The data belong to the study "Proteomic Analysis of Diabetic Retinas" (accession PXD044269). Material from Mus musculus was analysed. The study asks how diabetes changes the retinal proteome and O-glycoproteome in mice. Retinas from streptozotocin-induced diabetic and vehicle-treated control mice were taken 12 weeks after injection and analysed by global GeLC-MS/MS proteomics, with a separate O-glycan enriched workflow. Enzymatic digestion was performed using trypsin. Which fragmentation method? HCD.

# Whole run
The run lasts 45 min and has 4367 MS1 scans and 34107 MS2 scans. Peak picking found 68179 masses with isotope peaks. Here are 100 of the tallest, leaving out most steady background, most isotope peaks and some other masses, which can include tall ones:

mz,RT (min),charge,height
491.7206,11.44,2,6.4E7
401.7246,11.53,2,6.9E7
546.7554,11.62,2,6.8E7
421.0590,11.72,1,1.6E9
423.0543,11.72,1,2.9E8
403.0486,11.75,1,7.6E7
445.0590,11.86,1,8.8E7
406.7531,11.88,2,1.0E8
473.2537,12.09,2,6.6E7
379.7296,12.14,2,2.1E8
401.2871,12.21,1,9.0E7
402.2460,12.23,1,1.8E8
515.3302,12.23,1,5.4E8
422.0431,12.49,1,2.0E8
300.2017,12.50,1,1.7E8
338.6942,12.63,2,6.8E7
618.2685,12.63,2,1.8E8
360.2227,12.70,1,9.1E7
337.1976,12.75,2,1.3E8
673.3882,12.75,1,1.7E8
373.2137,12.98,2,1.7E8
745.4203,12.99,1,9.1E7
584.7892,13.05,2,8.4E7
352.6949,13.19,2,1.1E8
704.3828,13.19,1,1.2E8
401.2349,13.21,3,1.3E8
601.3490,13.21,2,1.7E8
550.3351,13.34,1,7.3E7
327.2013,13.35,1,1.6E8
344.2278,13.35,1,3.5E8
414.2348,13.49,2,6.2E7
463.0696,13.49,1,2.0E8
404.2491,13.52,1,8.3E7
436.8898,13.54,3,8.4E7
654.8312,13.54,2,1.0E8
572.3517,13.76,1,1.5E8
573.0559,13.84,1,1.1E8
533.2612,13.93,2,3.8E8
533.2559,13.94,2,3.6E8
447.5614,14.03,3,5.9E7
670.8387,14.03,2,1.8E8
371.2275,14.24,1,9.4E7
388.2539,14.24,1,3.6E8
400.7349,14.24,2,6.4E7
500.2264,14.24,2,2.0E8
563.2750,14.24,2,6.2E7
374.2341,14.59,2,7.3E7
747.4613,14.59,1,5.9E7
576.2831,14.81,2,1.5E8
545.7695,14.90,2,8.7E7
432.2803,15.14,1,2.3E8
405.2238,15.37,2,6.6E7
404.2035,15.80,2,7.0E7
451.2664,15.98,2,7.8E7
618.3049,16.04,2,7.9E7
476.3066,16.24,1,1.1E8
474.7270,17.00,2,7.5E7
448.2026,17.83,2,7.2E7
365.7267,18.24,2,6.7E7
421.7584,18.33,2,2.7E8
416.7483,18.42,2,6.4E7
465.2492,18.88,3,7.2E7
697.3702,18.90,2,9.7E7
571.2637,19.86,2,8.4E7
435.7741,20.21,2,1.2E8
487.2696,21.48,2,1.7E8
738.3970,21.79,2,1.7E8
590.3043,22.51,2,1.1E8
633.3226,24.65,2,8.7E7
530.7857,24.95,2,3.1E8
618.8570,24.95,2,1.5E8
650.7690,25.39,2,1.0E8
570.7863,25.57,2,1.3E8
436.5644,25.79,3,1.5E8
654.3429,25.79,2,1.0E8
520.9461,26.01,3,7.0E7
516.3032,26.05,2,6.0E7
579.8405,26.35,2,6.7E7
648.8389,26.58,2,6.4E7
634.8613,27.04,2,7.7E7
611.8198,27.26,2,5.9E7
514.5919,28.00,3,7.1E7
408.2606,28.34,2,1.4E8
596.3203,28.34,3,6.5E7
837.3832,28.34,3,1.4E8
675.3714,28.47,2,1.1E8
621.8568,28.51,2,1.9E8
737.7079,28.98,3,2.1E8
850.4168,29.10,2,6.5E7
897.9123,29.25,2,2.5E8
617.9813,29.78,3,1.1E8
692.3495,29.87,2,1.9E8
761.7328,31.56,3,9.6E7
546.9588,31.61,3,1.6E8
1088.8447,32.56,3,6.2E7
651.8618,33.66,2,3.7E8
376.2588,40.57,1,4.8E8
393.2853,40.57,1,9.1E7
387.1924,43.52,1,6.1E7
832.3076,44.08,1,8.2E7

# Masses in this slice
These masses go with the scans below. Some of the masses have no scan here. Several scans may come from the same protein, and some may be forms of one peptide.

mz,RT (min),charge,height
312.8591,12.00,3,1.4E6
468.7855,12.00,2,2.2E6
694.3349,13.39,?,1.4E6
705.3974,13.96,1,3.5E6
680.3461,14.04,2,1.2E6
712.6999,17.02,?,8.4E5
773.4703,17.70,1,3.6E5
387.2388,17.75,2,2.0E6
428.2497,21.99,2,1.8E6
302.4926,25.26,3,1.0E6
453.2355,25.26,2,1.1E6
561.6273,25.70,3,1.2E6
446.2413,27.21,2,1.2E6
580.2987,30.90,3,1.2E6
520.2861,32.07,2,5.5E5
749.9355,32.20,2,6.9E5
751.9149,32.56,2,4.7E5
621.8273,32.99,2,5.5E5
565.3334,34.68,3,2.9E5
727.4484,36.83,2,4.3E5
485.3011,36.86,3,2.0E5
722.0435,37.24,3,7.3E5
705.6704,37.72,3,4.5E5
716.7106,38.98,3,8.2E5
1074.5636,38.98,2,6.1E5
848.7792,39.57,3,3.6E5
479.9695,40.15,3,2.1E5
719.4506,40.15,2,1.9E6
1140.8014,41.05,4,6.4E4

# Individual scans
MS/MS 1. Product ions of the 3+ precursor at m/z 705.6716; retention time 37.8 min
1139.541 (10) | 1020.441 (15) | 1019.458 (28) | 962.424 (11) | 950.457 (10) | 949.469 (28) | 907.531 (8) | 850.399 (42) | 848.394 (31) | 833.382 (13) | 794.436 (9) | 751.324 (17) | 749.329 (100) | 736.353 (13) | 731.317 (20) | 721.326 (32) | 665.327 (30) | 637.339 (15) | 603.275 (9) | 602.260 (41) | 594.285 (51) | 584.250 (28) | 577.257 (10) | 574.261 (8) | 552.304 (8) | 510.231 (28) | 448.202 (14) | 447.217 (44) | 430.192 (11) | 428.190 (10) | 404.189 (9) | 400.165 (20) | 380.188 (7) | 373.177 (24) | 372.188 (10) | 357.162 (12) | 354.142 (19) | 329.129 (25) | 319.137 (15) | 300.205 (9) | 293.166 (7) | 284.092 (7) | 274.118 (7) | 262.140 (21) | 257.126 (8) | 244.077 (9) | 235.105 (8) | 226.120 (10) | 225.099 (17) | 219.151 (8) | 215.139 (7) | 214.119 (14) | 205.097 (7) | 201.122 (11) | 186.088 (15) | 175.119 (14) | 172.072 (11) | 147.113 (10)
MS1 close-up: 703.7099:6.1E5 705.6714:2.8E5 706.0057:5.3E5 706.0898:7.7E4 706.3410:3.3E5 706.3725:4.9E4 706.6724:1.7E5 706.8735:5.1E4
Ions assigned: y1 +K 147.11 | y2 +D 262.14 | y4 +GQ 447.22 | y5 +F 594.29 | y6 +A 665.33 | y7 +A 736.35 | y8 +N 850.40 | y9 +V 949.47 | b6 602.26 | b7 +F 749.33 | b8 +V 848.39 | b9 +N 962.42 | b10 +G 1019.46 | y3-H2O 372.19 | y3-NH3 373.18 | y4-NH3 430.19 | y5-NH3 577.26 | y8-NH3 833.38 | b2-H2O 244.08 | b3-H2O 357.16 | b4-H2O 428.19 | b6-H2O 584.25 | b7-H2O 731.32 | a6 574.26 | a7 721.33 | internal-NG 172.07 | internal-NA 186.09 | internal-GF 205.10 | internal-VN 214.12 | internal-SF 235.11 | internal-NGF 319.14 | internal-NAAF 404.19
Possible sequences:
#1 M[Oxidation]NLAS[Dehydrated]SFVNGFVNAAFGQDK, 0.15
#2 M[Oxidation]NLASS[Dehydrated]FVNGFVNAAFGQDK, 0.15
Source protein: 26S proteasome non-ATPase regulatory subunit 2 (Psmd2, Q8VDM4), if the peptide is right

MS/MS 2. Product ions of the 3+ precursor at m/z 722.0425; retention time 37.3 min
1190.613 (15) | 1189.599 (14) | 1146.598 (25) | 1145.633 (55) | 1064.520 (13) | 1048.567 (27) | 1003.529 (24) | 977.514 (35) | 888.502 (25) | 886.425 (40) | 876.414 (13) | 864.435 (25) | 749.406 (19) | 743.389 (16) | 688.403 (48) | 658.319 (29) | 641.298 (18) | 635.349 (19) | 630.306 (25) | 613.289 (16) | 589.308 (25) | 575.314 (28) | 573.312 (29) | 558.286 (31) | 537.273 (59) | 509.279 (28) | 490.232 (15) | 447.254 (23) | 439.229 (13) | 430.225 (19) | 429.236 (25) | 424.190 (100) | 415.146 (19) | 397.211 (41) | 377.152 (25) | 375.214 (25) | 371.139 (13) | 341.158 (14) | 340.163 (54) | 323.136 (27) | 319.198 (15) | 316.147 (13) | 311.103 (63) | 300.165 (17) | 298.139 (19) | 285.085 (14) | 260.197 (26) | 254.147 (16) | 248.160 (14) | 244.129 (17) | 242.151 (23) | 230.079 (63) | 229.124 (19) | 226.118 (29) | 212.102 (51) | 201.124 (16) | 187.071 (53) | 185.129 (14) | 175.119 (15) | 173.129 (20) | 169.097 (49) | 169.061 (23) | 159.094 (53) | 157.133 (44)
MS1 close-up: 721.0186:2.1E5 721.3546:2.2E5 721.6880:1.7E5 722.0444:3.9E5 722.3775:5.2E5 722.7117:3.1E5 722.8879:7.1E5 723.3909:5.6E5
Ions assigned: y2 +TK 248.16 | y3 +A 319.20 | y4 +Q 447.25 | y5 +Q 575.31 | y6 +I 688.40 | y8 +SI 888.50 | y9 +D 1003.53 | y10 +W 1189.60 | b2 +YM[Oxidation] 311.10 | b3 +L 424.19 | b4 +L 537.27 | b7 +PNQ 876.41 | y4-NH3 430.23 | y5-NH3 558.29 | a4 509.28 | internal-DSI-H2O 298.14 | internal-DSI 316.15 | internal-PNQ 340.16 | internal-DSII 429.24 | internal-PNQV 439.23 | imm. W 159.09
Possible sequences:
#1 YM[Oxidation]LLPNQVWDSIIQQATK, 0.99
Source protein: Exportin-1 (Xpo1, Q6P5F9)

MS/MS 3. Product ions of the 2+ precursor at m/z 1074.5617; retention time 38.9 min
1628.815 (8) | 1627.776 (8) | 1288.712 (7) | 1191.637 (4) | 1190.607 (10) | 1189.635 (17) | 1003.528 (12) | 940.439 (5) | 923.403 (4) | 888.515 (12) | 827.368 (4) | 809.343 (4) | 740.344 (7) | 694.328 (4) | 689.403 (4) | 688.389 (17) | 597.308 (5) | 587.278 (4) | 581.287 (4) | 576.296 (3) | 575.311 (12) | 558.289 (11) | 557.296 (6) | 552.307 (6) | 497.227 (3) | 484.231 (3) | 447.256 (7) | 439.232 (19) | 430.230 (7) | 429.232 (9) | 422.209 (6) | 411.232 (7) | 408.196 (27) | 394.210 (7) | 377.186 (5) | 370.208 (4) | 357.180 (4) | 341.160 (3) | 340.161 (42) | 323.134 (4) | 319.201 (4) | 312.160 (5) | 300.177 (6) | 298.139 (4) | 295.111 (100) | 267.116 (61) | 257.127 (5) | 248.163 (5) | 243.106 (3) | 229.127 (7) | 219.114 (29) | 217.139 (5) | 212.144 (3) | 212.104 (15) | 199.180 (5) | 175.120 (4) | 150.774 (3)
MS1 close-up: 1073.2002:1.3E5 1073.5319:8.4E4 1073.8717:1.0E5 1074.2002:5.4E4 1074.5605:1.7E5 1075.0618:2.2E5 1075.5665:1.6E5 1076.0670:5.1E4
Against scan 2, the neutral mass is about 16.00 Da lighter. The peaks in common include that scan's y2, y3, y4, y5, y6, y8 and y9. Moved by the same mass: that scan's b2 to 295.11, b3 to 408.20.
Ions assigned: y2 +TK 248.16 | y3 +A 319.20 | y4 +Q 447.26 | y5 +Q 575.31 | y6 +I 688.39 | y8 +SI 888.52 | y9 +D 1003.53 | y10 +W 1189.64 | y11 +V 1288.71 | b2 +YM 295.11 | b3 +L 408.20 | y4-NH3 430.23 | y5-H2O 557.30 | y5-NH3 558.29 | a2 267.12 | internal-PN 212.10 | internal-PNQ 340.16 | internal-IQQ 370.21 | internal-DSII 429.23 | internal-PNQV 439.23
Possible sequences:
#1 YMLLPNQVWDSIIQQATK, 0.99
Source protein: Exportin-1 (Xpo1, Q6P5F9)

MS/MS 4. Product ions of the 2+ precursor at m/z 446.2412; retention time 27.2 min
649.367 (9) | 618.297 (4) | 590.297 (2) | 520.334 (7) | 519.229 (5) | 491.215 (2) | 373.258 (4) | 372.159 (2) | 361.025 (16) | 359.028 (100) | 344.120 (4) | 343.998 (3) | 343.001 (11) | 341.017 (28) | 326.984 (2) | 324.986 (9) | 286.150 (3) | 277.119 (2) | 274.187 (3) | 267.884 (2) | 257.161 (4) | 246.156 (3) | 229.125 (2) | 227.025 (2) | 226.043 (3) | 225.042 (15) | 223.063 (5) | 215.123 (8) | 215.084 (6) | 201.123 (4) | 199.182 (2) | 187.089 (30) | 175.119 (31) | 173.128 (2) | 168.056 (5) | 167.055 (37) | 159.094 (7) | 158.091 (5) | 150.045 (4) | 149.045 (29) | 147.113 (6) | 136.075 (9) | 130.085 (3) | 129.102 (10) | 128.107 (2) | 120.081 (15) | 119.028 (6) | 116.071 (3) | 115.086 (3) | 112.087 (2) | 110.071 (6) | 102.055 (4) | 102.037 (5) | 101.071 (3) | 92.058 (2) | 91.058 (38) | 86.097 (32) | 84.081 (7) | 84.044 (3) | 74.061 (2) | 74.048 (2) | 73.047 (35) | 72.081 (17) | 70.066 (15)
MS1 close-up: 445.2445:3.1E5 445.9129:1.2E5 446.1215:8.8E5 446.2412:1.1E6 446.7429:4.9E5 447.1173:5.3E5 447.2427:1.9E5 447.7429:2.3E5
Ions assigned: nothing assigned
Possible sequences: no reliable match

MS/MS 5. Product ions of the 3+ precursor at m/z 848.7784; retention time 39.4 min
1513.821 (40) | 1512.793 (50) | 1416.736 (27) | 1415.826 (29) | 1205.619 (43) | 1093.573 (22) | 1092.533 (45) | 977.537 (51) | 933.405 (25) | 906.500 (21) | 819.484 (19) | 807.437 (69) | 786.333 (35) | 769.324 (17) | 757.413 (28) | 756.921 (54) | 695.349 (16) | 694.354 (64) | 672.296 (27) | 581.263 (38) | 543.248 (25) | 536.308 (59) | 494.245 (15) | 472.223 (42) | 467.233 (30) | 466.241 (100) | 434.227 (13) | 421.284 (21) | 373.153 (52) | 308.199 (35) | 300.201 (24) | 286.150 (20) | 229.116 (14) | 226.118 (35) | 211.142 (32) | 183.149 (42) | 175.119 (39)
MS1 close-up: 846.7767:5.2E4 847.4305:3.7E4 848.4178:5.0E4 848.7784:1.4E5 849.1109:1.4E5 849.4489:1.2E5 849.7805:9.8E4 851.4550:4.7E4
Ions assigned: y1 +R 175.12 | y3 +YQ 466.24 | y4 +D 581.26 | y5 +I 694.35 | y6 +L 807.44 | y7 +V 906.50 | y8 +A 977.54 | y13++ 756.92 | b2 +PQ 226.12 | b3 +M[Oxidation] 373.15 | b4 +V 472.22 | b6 +AE 672.30 | b7 +N 786.33 | b8 +F 933.41 | y2-NH3 286.15 | b7-NH3 769.32 | internal-PL-CO 183.15 | internal-PL 211.14 | internal-LD 229.12 | internal-PPLLD 536.31
Possible sequences:
#1 PQM[Oxidation]VAENFVPPLLDAVLIDYQR, 0.99
Source protein: Exportin-1 (Xpo1, Q6P5F9)

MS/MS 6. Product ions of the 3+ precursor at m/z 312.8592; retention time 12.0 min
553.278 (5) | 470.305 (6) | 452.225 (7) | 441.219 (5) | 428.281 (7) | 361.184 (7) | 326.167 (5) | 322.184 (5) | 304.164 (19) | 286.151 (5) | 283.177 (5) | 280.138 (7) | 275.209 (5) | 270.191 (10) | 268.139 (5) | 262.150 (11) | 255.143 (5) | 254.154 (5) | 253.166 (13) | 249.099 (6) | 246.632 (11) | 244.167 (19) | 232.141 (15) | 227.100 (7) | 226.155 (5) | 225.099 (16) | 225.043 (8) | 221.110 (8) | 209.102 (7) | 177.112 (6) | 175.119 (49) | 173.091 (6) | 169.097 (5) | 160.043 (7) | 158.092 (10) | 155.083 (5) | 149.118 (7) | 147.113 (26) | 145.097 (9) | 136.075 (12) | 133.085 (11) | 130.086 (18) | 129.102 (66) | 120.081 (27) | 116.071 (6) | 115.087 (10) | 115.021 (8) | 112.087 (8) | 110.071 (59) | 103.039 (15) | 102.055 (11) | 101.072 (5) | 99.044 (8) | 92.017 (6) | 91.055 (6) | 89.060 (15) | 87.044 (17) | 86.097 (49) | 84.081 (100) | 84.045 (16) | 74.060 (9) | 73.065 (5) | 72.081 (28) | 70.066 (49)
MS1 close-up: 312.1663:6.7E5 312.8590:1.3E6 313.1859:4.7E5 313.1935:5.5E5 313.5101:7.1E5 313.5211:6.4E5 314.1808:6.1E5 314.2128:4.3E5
Ions assigned: y1 +K 147.11 | y1++ 74.06 | y2 +P 244.17 | y4 +AI 428.28 | y5++ +H 283.18 | b5++ 255.14 | y1-H2O 129.10 | y1-NH3 130.09 | y2-H2O 226.16 | b5-NH3++ 246.63 | internal-AAH 280.14 | imm. P 70.07 | imm. K-NH3 84.08 | imm. L/I 86.10 | imm. H 110.07
Possible sequences:
#1 KTAAHAIPK, 0.98
Source protein: AP-3 complex subunit beta-2 (Ap3b2, Q9JME5)

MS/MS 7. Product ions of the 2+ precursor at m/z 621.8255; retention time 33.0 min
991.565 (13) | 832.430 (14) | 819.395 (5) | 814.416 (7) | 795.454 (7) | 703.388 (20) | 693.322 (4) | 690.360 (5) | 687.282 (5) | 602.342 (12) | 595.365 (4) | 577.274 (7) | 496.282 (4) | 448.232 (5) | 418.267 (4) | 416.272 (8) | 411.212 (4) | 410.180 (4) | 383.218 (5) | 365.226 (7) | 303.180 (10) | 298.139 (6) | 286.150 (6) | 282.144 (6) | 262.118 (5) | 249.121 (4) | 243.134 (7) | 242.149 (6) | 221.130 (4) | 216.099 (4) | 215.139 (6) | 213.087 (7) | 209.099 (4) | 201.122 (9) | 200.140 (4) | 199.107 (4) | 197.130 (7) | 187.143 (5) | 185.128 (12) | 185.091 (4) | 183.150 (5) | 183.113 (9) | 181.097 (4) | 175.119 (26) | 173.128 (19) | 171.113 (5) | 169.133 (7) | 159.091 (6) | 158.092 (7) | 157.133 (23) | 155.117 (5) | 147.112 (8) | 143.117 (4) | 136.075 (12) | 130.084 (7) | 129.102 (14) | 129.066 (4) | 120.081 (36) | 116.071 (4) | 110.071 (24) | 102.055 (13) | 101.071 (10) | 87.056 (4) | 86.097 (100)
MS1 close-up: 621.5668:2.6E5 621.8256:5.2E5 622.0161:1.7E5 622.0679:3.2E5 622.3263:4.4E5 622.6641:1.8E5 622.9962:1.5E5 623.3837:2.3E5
Ions assigned: y1 +R 175.12 | y2 +Q 303.18 | y4 +WL 602.34 | y5 +T 703.39 | y6 +E 832.43 | b3 +[Gln->pyro-Glu]-QVS 298.14 | y1-NH3 158.09 | y2-NH3 286.15 | y6-H2O 814.42 | a2 183.11 | imm. L/I 86.10 | imm. Q 101.07 | imm. E 102.06 | imm. W 159.09
Possible sequences:
#1 [Gln->pyro-Glu]-QVSLETWLQR, 0.99
Source protein: Signal transducer and activator of transcription 5A (Stat5a, P42230) (or a close relative)

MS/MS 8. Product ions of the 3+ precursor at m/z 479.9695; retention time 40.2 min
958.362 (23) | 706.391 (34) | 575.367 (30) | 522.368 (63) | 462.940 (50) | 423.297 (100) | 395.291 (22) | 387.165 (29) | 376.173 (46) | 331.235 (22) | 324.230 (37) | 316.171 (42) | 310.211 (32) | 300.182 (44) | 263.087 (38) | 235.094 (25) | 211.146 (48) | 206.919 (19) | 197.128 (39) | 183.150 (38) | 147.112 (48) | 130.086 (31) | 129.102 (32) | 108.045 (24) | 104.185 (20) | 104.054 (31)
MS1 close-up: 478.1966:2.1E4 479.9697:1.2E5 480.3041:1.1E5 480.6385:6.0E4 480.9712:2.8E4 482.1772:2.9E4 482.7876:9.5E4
Ions assigned: y1 +K 147.11 | y3 +AI 331.24 | y5 +ML 575.37 | y6 +M 706.39 | b2 +VP 197.13 | b3 +I 310.21 | b4 +I 423.30 | b5 +V 522.37 | y1-H2O 129.10 | y1-NH3 130.09 | internal-PI-CO 183.15 | internal-PI 211.15 | internal-MM-CO 235.09 | internal-MM 263.09 | internal-MLA 316.17 | internal-PII 324.23 | internal-IMM 376.17 | imm. M 104.05
Possible sequences:
#1 VPIIVPIMMLAIK, 0.99
Source protein: AP-3 complex subunit beta-2 (Ap3b2, Q9JME5)

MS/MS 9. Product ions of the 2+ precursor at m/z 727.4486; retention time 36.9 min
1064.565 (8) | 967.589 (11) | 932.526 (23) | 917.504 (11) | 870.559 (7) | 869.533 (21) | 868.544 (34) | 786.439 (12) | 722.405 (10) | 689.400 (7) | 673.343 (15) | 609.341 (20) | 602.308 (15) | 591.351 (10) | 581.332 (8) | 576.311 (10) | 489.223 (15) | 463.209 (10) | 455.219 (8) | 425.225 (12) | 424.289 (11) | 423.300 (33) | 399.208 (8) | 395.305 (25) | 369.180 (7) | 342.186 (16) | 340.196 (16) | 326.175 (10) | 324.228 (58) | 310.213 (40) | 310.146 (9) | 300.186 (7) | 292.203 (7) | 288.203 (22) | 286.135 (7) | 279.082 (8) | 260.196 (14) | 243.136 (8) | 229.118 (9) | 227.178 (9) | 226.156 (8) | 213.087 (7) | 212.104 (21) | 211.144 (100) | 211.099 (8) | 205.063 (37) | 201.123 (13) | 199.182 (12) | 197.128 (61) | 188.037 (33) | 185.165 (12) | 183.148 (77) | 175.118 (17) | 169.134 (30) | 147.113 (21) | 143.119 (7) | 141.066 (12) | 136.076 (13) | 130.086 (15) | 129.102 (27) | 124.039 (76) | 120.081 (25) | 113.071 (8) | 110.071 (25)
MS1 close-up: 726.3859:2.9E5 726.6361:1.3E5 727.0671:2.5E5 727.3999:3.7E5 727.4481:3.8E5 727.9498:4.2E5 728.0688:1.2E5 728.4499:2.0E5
Against scan 8, this peptide measures about 16.00 Da heavier. Recurring here: scan 8's b2, b3, b4 and y1. Shifted by that mass: that scan's y5 to 591.35.
Ions assigned: y1 +K 147.11 | y2 +I 260.20 | y5 +M[Oxidation]LA 591.35 | y6 +M 722.41 | y8 +PI 932.53 | b2 +VP 197.13 | b3 +I 310.21 | b4 +I 423.30 | y1-H2O 129.10 | y1-NH3 130.09 | b3-H2O 292.20 | a2 169.13 | a4 395.31 | internal-PII 324.23 | internal-PIM 342.19 | internal-PIMM[Oxidation] 489.22 | internal-PIMM[Oxidation]L 602.31 | internal-PIMM[Oxidation]LA 673.34
Possible sequences:
#1 VPIIVPIMM[Oxidation]LAIK, 0.95
#2 VPIIVPIM[Oxidation]MLAIK, 0.05
Source protein: AP-3 complex subunit beta-2 (Ap3b2, Q9JME5)

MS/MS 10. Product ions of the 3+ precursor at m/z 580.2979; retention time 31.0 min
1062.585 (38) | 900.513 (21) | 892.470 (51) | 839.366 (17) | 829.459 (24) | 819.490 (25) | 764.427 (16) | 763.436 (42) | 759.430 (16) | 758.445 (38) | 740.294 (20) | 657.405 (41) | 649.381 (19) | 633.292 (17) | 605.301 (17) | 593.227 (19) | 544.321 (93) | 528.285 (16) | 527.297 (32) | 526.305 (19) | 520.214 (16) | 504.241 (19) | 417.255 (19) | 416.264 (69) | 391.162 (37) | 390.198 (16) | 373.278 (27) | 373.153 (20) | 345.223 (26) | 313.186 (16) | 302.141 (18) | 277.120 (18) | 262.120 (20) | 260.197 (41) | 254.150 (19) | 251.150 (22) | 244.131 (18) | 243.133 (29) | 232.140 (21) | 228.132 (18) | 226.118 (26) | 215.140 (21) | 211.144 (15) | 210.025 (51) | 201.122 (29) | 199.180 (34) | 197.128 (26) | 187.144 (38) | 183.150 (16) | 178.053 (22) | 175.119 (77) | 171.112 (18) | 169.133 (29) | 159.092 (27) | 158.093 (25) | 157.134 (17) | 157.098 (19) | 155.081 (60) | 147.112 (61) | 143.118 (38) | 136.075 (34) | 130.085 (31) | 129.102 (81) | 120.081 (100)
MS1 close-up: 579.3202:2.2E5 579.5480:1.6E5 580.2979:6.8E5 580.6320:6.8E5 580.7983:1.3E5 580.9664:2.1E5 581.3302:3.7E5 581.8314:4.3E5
Ions assigned: y1 +R 175.12 | y2 +G 232.14 | y3 +I 345.22 | y4 +A 416.26 | y5 +Q 544.32 | y6 +I 657.41 | y7 +T 758.45 | y9 +AA 900.51 | b5 593.23 | b6 +F 740.29 | b7 +V 839.37 | y1-NH3 158.09 | y5-NH3 527.30 | internal-AAT-H2O 226.12 | internal-AAT 244.13 | internal-IQA 313.19 | internal-M[Oxidation]DK 391.16 | imm. F 120.08
Possible sequences:
#1 SM[Oxidation]DKDFVAATIQAIGR, 0.99
Source protein: AP-3 complex subunit beta-2 (Ap3b2, Q9JME5)

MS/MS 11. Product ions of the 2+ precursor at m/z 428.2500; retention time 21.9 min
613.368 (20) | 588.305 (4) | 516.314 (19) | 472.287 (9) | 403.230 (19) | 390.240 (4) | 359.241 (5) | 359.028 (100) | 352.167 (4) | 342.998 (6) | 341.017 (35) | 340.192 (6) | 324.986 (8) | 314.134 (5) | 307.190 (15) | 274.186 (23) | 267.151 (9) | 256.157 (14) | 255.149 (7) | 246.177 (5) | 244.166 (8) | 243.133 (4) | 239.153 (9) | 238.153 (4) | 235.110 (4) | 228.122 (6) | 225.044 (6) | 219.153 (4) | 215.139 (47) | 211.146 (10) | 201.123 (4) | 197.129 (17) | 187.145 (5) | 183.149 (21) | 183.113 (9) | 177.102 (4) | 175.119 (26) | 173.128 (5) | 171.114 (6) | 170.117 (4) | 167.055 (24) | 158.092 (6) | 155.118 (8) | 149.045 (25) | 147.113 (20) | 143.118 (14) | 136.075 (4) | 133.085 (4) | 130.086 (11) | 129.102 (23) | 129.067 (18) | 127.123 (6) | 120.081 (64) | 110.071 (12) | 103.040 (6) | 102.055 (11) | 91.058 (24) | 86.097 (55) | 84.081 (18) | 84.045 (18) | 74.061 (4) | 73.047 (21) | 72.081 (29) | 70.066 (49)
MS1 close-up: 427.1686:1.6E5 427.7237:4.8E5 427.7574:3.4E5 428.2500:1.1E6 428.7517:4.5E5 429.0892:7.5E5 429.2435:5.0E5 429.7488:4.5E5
Ions assigned: y1 +R 175.12 | y2 +V 274.19 | y3 +E 403.23 | y4 +L 516.31 | y5 +P 613.37 | y5++ 307.19 | b2 +EI 243.13 | b3 +P 340.19 | y1-NH3 158.09 | a1 102.06 | a2 215.14 | imm. P 70.07 | imm. V 72.08 | imm. E-H2O 84.05 | imm. L/I 86.10
Possible sequences:
#1 EIPLEVR, 0.90
Source protein: Chondroitin sulfate proteoglycan 5 (Cspg5, Q71M36) (or a close relative)

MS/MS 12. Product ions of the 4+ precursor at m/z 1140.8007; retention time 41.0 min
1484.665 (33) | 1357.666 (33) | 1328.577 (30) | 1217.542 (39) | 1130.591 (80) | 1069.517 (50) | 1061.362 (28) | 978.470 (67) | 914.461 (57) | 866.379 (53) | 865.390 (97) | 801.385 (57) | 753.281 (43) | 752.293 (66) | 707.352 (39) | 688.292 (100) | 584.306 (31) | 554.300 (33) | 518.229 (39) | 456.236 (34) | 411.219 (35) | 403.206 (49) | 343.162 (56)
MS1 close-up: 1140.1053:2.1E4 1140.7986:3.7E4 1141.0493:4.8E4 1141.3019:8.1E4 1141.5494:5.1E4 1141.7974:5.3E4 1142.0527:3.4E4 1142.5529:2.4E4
Ions assigned: y7 866.38 | b9 978.47
Possible sequences:
#1 AAHDLLDIEGEPALDC[Carbamidomethyl]RPIQETTDSISSRFQNLSC[Carbamidomethyl]SLDER via the M+1 peak, 0.30
#2 FLQDTDMEQGFSGGFPISKPDGISEREQDLQVFDLESKNR, 0.20
Source protein: Microtubule-actin cross-linking factor 1, isoforms 1/2/3/4 (Macf1, Q9QXZ0), if the peptide is right

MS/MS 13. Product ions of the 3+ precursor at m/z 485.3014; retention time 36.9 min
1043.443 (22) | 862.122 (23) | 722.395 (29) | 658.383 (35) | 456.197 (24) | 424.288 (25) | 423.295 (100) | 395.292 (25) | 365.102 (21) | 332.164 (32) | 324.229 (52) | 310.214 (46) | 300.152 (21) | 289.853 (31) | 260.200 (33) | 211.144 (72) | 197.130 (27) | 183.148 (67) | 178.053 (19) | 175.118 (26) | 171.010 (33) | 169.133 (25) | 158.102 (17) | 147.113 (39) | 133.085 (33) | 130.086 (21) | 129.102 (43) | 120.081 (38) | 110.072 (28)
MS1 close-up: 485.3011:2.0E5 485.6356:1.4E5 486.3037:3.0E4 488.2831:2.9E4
Same neutral mass as scan 9, in a different charge state and at about the same time. Shared peaks include scan 9's b2, b3, b4, y1, y2 and y6.
Ions assigned: y1 +K 147.11 | y2 +I 260.20 | y6 722.40 | b2 +VP 197.13 | b3 +I 310.21 | b4 +I 423.30 | y1-H2O 129.10 | y1-NH3 130.09 | a2 169.13 | internal-PII 324.23 | internal-M[Oxidation]LA 332.16
Possible sequences:
#1 VPIIVPIMM[Oxidation]LAIK, 0.60
#2 VPIIVPIM[Oxidation]MLAIK, 0.40
Source protein: AP-3 complex subunit beta-2 (Ap3b2, Q9JME5)

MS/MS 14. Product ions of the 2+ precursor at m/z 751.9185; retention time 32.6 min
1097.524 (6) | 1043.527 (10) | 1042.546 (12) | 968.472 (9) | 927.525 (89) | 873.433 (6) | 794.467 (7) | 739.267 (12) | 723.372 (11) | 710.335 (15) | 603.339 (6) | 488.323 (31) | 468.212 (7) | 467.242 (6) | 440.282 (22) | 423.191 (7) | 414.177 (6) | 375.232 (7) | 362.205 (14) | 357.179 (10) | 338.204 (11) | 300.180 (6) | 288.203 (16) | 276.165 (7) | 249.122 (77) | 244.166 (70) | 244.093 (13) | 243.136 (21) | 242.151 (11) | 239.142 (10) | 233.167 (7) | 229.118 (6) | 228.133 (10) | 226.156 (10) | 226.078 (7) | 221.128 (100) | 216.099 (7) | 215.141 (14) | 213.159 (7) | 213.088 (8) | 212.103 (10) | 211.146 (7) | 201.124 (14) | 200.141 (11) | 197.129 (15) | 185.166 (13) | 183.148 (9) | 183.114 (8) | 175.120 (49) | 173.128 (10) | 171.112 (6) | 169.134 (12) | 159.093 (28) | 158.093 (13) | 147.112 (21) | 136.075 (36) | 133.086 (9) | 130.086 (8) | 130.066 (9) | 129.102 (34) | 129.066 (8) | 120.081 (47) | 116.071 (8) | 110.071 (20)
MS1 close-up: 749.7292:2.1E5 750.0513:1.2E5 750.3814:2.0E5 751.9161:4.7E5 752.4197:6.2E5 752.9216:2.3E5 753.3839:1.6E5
Ions assigned: y1 +R 175.12 | y2 +I 288.20 | y3 +S 375.23 | y4 +L 488.32 | y5 +D 603.34 | y8 +PNL 927.53 | y9 +D 1042.55 | b2 +TF 249.12 | b3 +L 362.21 | y1-NH3 158.09 | a2 221.13 | internal-LS-CO 173.13 | internal-LS-H2O 183.11 | internal-NL-CO 200.14 | internal-LS 201.12 | internal-PN 212.10 | internal-DP 213.09 | internal-LV 213.16 | internal-NL 228.13 | internal-LD 229.12 | imm. F 120.08
Possible sequences:
#1 TFLVDPNLDLSIR, 0.90
Source protein: Gamma-tubulin complex component 2 (Tubgcp2, Q921G8)

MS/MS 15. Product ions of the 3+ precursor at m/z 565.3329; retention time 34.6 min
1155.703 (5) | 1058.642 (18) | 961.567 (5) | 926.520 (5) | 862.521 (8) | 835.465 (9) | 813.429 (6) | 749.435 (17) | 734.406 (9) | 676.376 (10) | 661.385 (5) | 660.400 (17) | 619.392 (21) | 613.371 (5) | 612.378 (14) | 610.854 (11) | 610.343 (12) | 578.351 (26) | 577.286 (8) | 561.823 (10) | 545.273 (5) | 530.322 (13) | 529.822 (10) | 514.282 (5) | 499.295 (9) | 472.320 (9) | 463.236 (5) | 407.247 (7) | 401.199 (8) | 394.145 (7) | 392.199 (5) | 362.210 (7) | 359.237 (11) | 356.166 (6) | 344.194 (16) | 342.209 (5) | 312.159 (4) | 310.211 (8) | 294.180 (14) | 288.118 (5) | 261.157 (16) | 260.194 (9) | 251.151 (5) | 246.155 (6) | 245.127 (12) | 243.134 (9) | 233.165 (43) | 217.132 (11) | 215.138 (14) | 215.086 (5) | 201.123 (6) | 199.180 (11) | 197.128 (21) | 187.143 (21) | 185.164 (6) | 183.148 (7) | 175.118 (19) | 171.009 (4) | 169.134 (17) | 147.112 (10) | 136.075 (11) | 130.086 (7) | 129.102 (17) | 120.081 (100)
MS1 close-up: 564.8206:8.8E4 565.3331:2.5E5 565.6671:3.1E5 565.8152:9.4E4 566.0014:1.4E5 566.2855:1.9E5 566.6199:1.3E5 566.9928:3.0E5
Ions assigned: y1 +R 175.12 | y5 676.38 | y6 +H 813.43 | y7 +L 926.52 | y9++ +PV 561.82 | y10++ +P 610.34 | b2 +FL 261.16 | b3 +T 362.21 | y4-CH4SO 499.30 | y5-CH4SO 612.38 | y6-CH4SO 749.44 | y7-CH4SO 862.52 | y9-CH4SO 1058.64 | y9-CH4SO++ 529.82 | y10-CH4SO++ 578.35 | b3-H2O 344.19 | a2 233.17 | internal-PPV 294.18 | internal-PVL 310.21 | imm. F 120.08 | y9-CH4SO++ isotope 530.32
Possible sequences:
#1 FLTLPPVLHLQLM[Oxidation]R, 0.99
Source protein: Ubiquitin carboxyl-terminal hydrolase 7 (Usp7, Q6A4J8)

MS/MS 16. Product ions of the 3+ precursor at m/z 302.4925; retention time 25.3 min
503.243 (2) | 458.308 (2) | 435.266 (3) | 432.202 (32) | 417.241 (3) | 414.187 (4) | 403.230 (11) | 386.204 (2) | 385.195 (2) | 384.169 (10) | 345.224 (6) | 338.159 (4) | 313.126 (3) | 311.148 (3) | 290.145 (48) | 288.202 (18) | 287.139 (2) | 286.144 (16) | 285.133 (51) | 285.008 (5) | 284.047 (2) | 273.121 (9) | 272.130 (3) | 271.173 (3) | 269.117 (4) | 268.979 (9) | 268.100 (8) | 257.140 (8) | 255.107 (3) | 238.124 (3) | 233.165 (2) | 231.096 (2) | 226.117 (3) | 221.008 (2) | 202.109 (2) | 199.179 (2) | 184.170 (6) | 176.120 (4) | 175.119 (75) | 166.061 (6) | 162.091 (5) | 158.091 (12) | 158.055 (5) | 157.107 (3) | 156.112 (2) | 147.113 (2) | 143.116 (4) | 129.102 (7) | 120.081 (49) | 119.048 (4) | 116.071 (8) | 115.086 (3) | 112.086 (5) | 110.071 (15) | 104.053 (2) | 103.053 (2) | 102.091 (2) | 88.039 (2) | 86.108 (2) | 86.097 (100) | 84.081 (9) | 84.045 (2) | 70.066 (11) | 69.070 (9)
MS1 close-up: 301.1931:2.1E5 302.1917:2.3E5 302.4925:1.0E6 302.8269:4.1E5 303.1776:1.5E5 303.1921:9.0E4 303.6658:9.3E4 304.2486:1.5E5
Ions assigned: y1 +R 175.12 | y2 +D 290.15 | y3 +I 403.23 | b2 +FH 285.13 | b3 +F 432.20 | b4 +A 503.24 | y1-H2O 157.11 | y1-NH3 158.09 | y2-NH3 273.12 | y3-NH3 386.20 | a2 257.14 | imm. L/I 86.10 | imm. D 88.04 | imm. H 110.07 | imm. R-NH3 112.09 | imm. F 120.08 | y1 isotope 176.12
Possible sequences:
#1 FHFAIDR, 0.99
Source protein: 5-oxoprolinase (Oplah, Q8K010)

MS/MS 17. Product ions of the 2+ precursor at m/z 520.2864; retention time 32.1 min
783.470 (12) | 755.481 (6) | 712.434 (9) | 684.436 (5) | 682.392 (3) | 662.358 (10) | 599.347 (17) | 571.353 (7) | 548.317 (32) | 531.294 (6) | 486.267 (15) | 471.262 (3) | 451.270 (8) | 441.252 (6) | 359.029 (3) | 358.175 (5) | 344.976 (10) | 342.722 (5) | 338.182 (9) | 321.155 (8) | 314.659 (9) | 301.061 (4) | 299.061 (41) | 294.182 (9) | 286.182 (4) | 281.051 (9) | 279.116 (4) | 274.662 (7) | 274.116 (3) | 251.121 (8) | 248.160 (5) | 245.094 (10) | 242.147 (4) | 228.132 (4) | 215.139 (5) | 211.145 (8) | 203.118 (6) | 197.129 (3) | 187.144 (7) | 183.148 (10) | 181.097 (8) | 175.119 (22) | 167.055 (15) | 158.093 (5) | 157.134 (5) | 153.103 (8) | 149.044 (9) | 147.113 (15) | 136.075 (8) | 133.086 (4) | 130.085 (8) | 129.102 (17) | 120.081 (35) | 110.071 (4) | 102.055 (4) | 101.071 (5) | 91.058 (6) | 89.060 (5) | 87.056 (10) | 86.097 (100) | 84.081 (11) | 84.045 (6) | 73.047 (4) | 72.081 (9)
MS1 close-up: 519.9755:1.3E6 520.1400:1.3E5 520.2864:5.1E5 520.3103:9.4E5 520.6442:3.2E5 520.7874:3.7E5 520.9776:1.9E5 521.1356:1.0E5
Ions assigned: y1 +K 147.11 | y2 +F 294.18 | y3 +F 441.25 | y5 +LQ 682.39 | b2 +PM[Oxidation] 245.09 | b3 +L 358.18 | b4 +L 471.26 | y1-H2O 129.10 | y1-NH3 130.09 | b2-CH4SO 181.10 | imm. Q-NH3 84.05 | imm. K-NH3 84.08 | imm. L/I 86.10 | imm. Q 101.07 | imm. F 120.08
Possible sequences:
#1 PM[Oxidation]LLQFFK, 0.80
Source protein: Ubiquitin carboxyl-terminal hydrolase 7 (Usp7, Q6A4J8), if the peptide is right

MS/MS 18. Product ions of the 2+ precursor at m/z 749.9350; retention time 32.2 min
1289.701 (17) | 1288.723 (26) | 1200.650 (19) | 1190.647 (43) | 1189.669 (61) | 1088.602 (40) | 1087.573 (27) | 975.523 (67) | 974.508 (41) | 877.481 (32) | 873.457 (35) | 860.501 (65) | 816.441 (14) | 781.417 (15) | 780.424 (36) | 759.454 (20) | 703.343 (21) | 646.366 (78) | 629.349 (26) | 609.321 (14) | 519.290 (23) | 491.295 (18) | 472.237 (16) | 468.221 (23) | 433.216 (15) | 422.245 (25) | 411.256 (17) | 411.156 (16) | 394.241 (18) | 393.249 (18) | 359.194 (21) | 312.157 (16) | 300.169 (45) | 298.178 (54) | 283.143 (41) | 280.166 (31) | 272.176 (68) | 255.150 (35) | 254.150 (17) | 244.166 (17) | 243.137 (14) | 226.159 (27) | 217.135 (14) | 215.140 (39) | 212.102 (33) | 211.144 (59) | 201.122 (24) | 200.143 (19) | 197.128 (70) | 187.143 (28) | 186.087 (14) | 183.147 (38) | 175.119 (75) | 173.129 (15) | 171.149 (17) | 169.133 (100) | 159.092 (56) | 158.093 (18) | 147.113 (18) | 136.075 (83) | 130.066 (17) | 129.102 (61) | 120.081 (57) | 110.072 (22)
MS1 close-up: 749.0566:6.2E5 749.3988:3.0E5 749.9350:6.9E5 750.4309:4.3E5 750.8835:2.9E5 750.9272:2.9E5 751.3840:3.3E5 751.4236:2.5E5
Ions assigned: y1 +R 175.12 | y5 646.37 | y6 +I 759.45 | y7 +T 860.50 | y8 +D 975.52 | y9 +L 1088.60 | y10 +T 1189.67 | y11 +V 1288.72 | b2 +IP 211.14 | b4 +VT 411.26 | y1-NH3 158.09 | y3-NH3 433.22 | y5-NH3 629.35 | y7-NH3++ 422.25 | b4-H2O 393.25 | a2 183.15 | internal-PVT-H2O 280.17 | internal-PVT 298.18 | imm. F 120.08
Possible sequences:
#1 IPVTLDTIPVFQR, 0.99
Source protein: Neutral alpha-glucosidase C (Ganc, Q8BVW0)

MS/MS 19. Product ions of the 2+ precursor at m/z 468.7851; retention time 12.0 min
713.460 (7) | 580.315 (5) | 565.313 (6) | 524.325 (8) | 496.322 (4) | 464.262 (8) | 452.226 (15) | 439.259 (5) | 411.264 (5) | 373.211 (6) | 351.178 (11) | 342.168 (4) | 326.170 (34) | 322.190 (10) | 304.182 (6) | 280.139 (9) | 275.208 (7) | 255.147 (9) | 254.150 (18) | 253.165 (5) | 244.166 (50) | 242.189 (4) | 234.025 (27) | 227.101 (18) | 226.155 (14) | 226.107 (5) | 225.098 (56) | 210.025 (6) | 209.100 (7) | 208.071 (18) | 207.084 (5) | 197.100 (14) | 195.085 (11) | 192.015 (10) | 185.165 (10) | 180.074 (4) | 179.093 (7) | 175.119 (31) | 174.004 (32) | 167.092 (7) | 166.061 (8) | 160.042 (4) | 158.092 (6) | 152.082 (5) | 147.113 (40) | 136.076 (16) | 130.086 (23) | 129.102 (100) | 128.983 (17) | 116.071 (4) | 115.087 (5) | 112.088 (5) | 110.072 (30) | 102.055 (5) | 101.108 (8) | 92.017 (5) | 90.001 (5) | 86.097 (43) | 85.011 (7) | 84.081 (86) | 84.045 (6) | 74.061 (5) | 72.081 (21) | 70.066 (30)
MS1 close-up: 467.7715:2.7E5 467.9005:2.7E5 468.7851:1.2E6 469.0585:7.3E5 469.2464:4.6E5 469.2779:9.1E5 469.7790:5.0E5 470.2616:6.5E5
The same neutral mass as scan 6, in a different charge state and at about the same time. The peaks in common include scan 6's b5++, y1 and y2.
Ions assigned: y1 +K 147.11 | y2 +P 244.17 | b5++ 255.15 | b6 +A 580.32 | y1-H2O 129.10 | y1-NH3 130.09 | y2-H2O 226.16 | y4-NH3 411.26 | a1 101.11 | internal-AAH 280.14 | internal-HAI 322.19 | internal-AAHA 351.18 | imm. P 70.07 | imm. T 74.06 | imm. K-NH3 84.08 | imm. L/I 86.10 | imm. H 110.07
Possible sequences:
#1 KTAAHAIPK, 0.98
Source protein: AP-3 complex subunit beta-2 (Ap3b2, Q9JME5)

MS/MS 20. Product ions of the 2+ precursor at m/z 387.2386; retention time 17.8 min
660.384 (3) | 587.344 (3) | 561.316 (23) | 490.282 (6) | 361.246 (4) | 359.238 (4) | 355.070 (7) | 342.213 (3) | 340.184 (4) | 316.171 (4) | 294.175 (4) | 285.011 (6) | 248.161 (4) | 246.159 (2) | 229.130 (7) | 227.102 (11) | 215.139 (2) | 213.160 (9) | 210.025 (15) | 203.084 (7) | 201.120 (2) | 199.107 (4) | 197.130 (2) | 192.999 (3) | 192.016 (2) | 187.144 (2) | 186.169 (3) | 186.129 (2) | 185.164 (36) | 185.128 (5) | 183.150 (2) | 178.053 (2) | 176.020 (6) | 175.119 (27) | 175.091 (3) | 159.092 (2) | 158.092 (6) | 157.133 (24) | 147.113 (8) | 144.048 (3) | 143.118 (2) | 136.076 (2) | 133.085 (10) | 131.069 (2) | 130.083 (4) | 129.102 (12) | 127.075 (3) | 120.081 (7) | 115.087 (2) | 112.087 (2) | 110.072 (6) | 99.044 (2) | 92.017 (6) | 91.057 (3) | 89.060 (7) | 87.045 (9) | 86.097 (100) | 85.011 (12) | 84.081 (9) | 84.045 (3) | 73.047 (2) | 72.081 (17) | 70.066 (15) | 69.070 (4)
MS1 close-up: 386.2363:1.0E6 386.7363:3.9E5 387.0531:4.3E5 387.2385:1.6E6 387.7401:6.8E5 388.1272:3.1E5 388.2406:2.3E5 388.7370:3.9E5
Ions assigned: y1 +R 175.12 | y2 +A 246.16 | y3 +I 359.24 | y4 +M 490.28 | y5 +A 561.32 | y6 +V 660.38 | b2 +IV 213.16 | y1-NH3 158.09 | y2-NH3 229.13 | y3-NH3 342.21 | a2 185.16 | internal-IA-CO 157.13 | internal-AM-CO 175.09 | internal-IA 185.13 | internal-AM 203.08 | internal-AMI 316.17 | imm. V 72.08 | imm. L/I 86.10 | imm. R-NH3 112.09 | a2 isotope 186.17
Possible sequences:
#1 IVAMIAR, 0.99
Source protein: AP-3 complex subunit beta-2 (Ap3b2, Q9JME5)

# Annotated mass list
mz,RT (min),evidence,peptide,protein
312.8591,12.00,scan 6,KTAAHAIPK,Ap3b2
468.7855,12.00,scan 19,KTAAHAIPK,Ap3b2
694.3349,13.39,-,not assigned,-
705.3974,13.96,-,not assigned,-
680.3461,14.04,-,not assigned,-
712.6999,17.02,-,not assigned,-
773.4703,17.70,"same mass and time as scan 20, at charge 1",IVAMIAR,Ap3b2
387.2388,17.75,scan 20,IVAMIAR,Ap3b2
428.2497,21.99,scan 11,EIPLEVR,Cspg5 (or a close relative)
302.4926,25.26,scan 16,FHFAIDR,Oplah
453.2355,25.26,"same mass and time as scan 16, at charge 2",FHFAIDR,Oplah
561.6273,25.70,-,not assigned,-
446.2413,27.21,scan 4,not assigned,-
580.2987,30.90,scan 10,SM[Oxidation]DKDFVAATIQAIGR,Ap3b2
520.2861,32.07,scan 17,PM[Oxidation]LLQFFK (uncertain),"Usp7, if the peptide is right"
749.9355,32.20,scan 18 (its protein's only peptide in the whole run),IPVTLDTIPVFQR,Ganc (rests on one peptide)
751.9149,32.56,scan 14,TFLVDPNLDLSIR,Tubgcp2
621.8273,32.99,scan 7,[Gln->pyro-Glu]-QVSLETWLQR,Stat5a (or a close relative)
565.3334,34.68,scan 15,FLTLPPVLHLQLM[Oxidation]R,Usp7
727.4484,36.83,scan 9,VPIIVPIMM[Oxidation]LAIK (site uncertain),Ap3b2
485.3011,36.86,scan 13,VPIIVPIMM[Oxidation]LAIK (site uncertain),Ap3b2
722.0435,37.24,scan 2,YM[Oxidation]LLPNQVWDSIIQQATK,Xpo1
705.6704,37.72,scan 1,M[Oxidation]NLAS[Dehydrated]SFVNGFVNAAFGQDK (only a guess),"Psmd2, if the peptide is right"
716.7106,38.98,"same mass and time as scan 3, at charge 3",YMLLPNQVWDSIIQQATK,Xpo1
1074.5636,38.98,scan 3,YMLLPNQVWDSIIQQATK,Xpo1
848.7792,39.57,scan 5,PQM[Oxidation]VAENFVPPLLDAVLIDYQR,Xpo1
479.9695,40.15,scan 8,VPIIVPIMMLAIK,Ap3b2
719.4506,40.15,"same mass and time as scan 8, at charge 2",VPIIVPIMMLAIK,Ap3b2
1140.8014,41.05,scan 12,AAHDLLDIEGEPALDC[Carbamidomethyl]RPIQETTDSISSRFQNLSC[Carbamidomethyl]SLDER via the M+1 peak (only a guess),"Macf1, if the peptide is right"

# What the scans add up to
- Scans 2, 3 and 5: 2 peptides of Exportin-1 (Xpo1, Q6P5F9). These scans cover residues 657-674 and 769-790 of its 1071 residues.
- Scans 6, 8, 9, 10, 13, 19 and 20: 4 peptides of AP-3 complex subunit beta-2 (Ap3b2, Q9JME5). These scans cover residues 61-67, 139-151, 163-171 and 420-435 of its 1082 residues.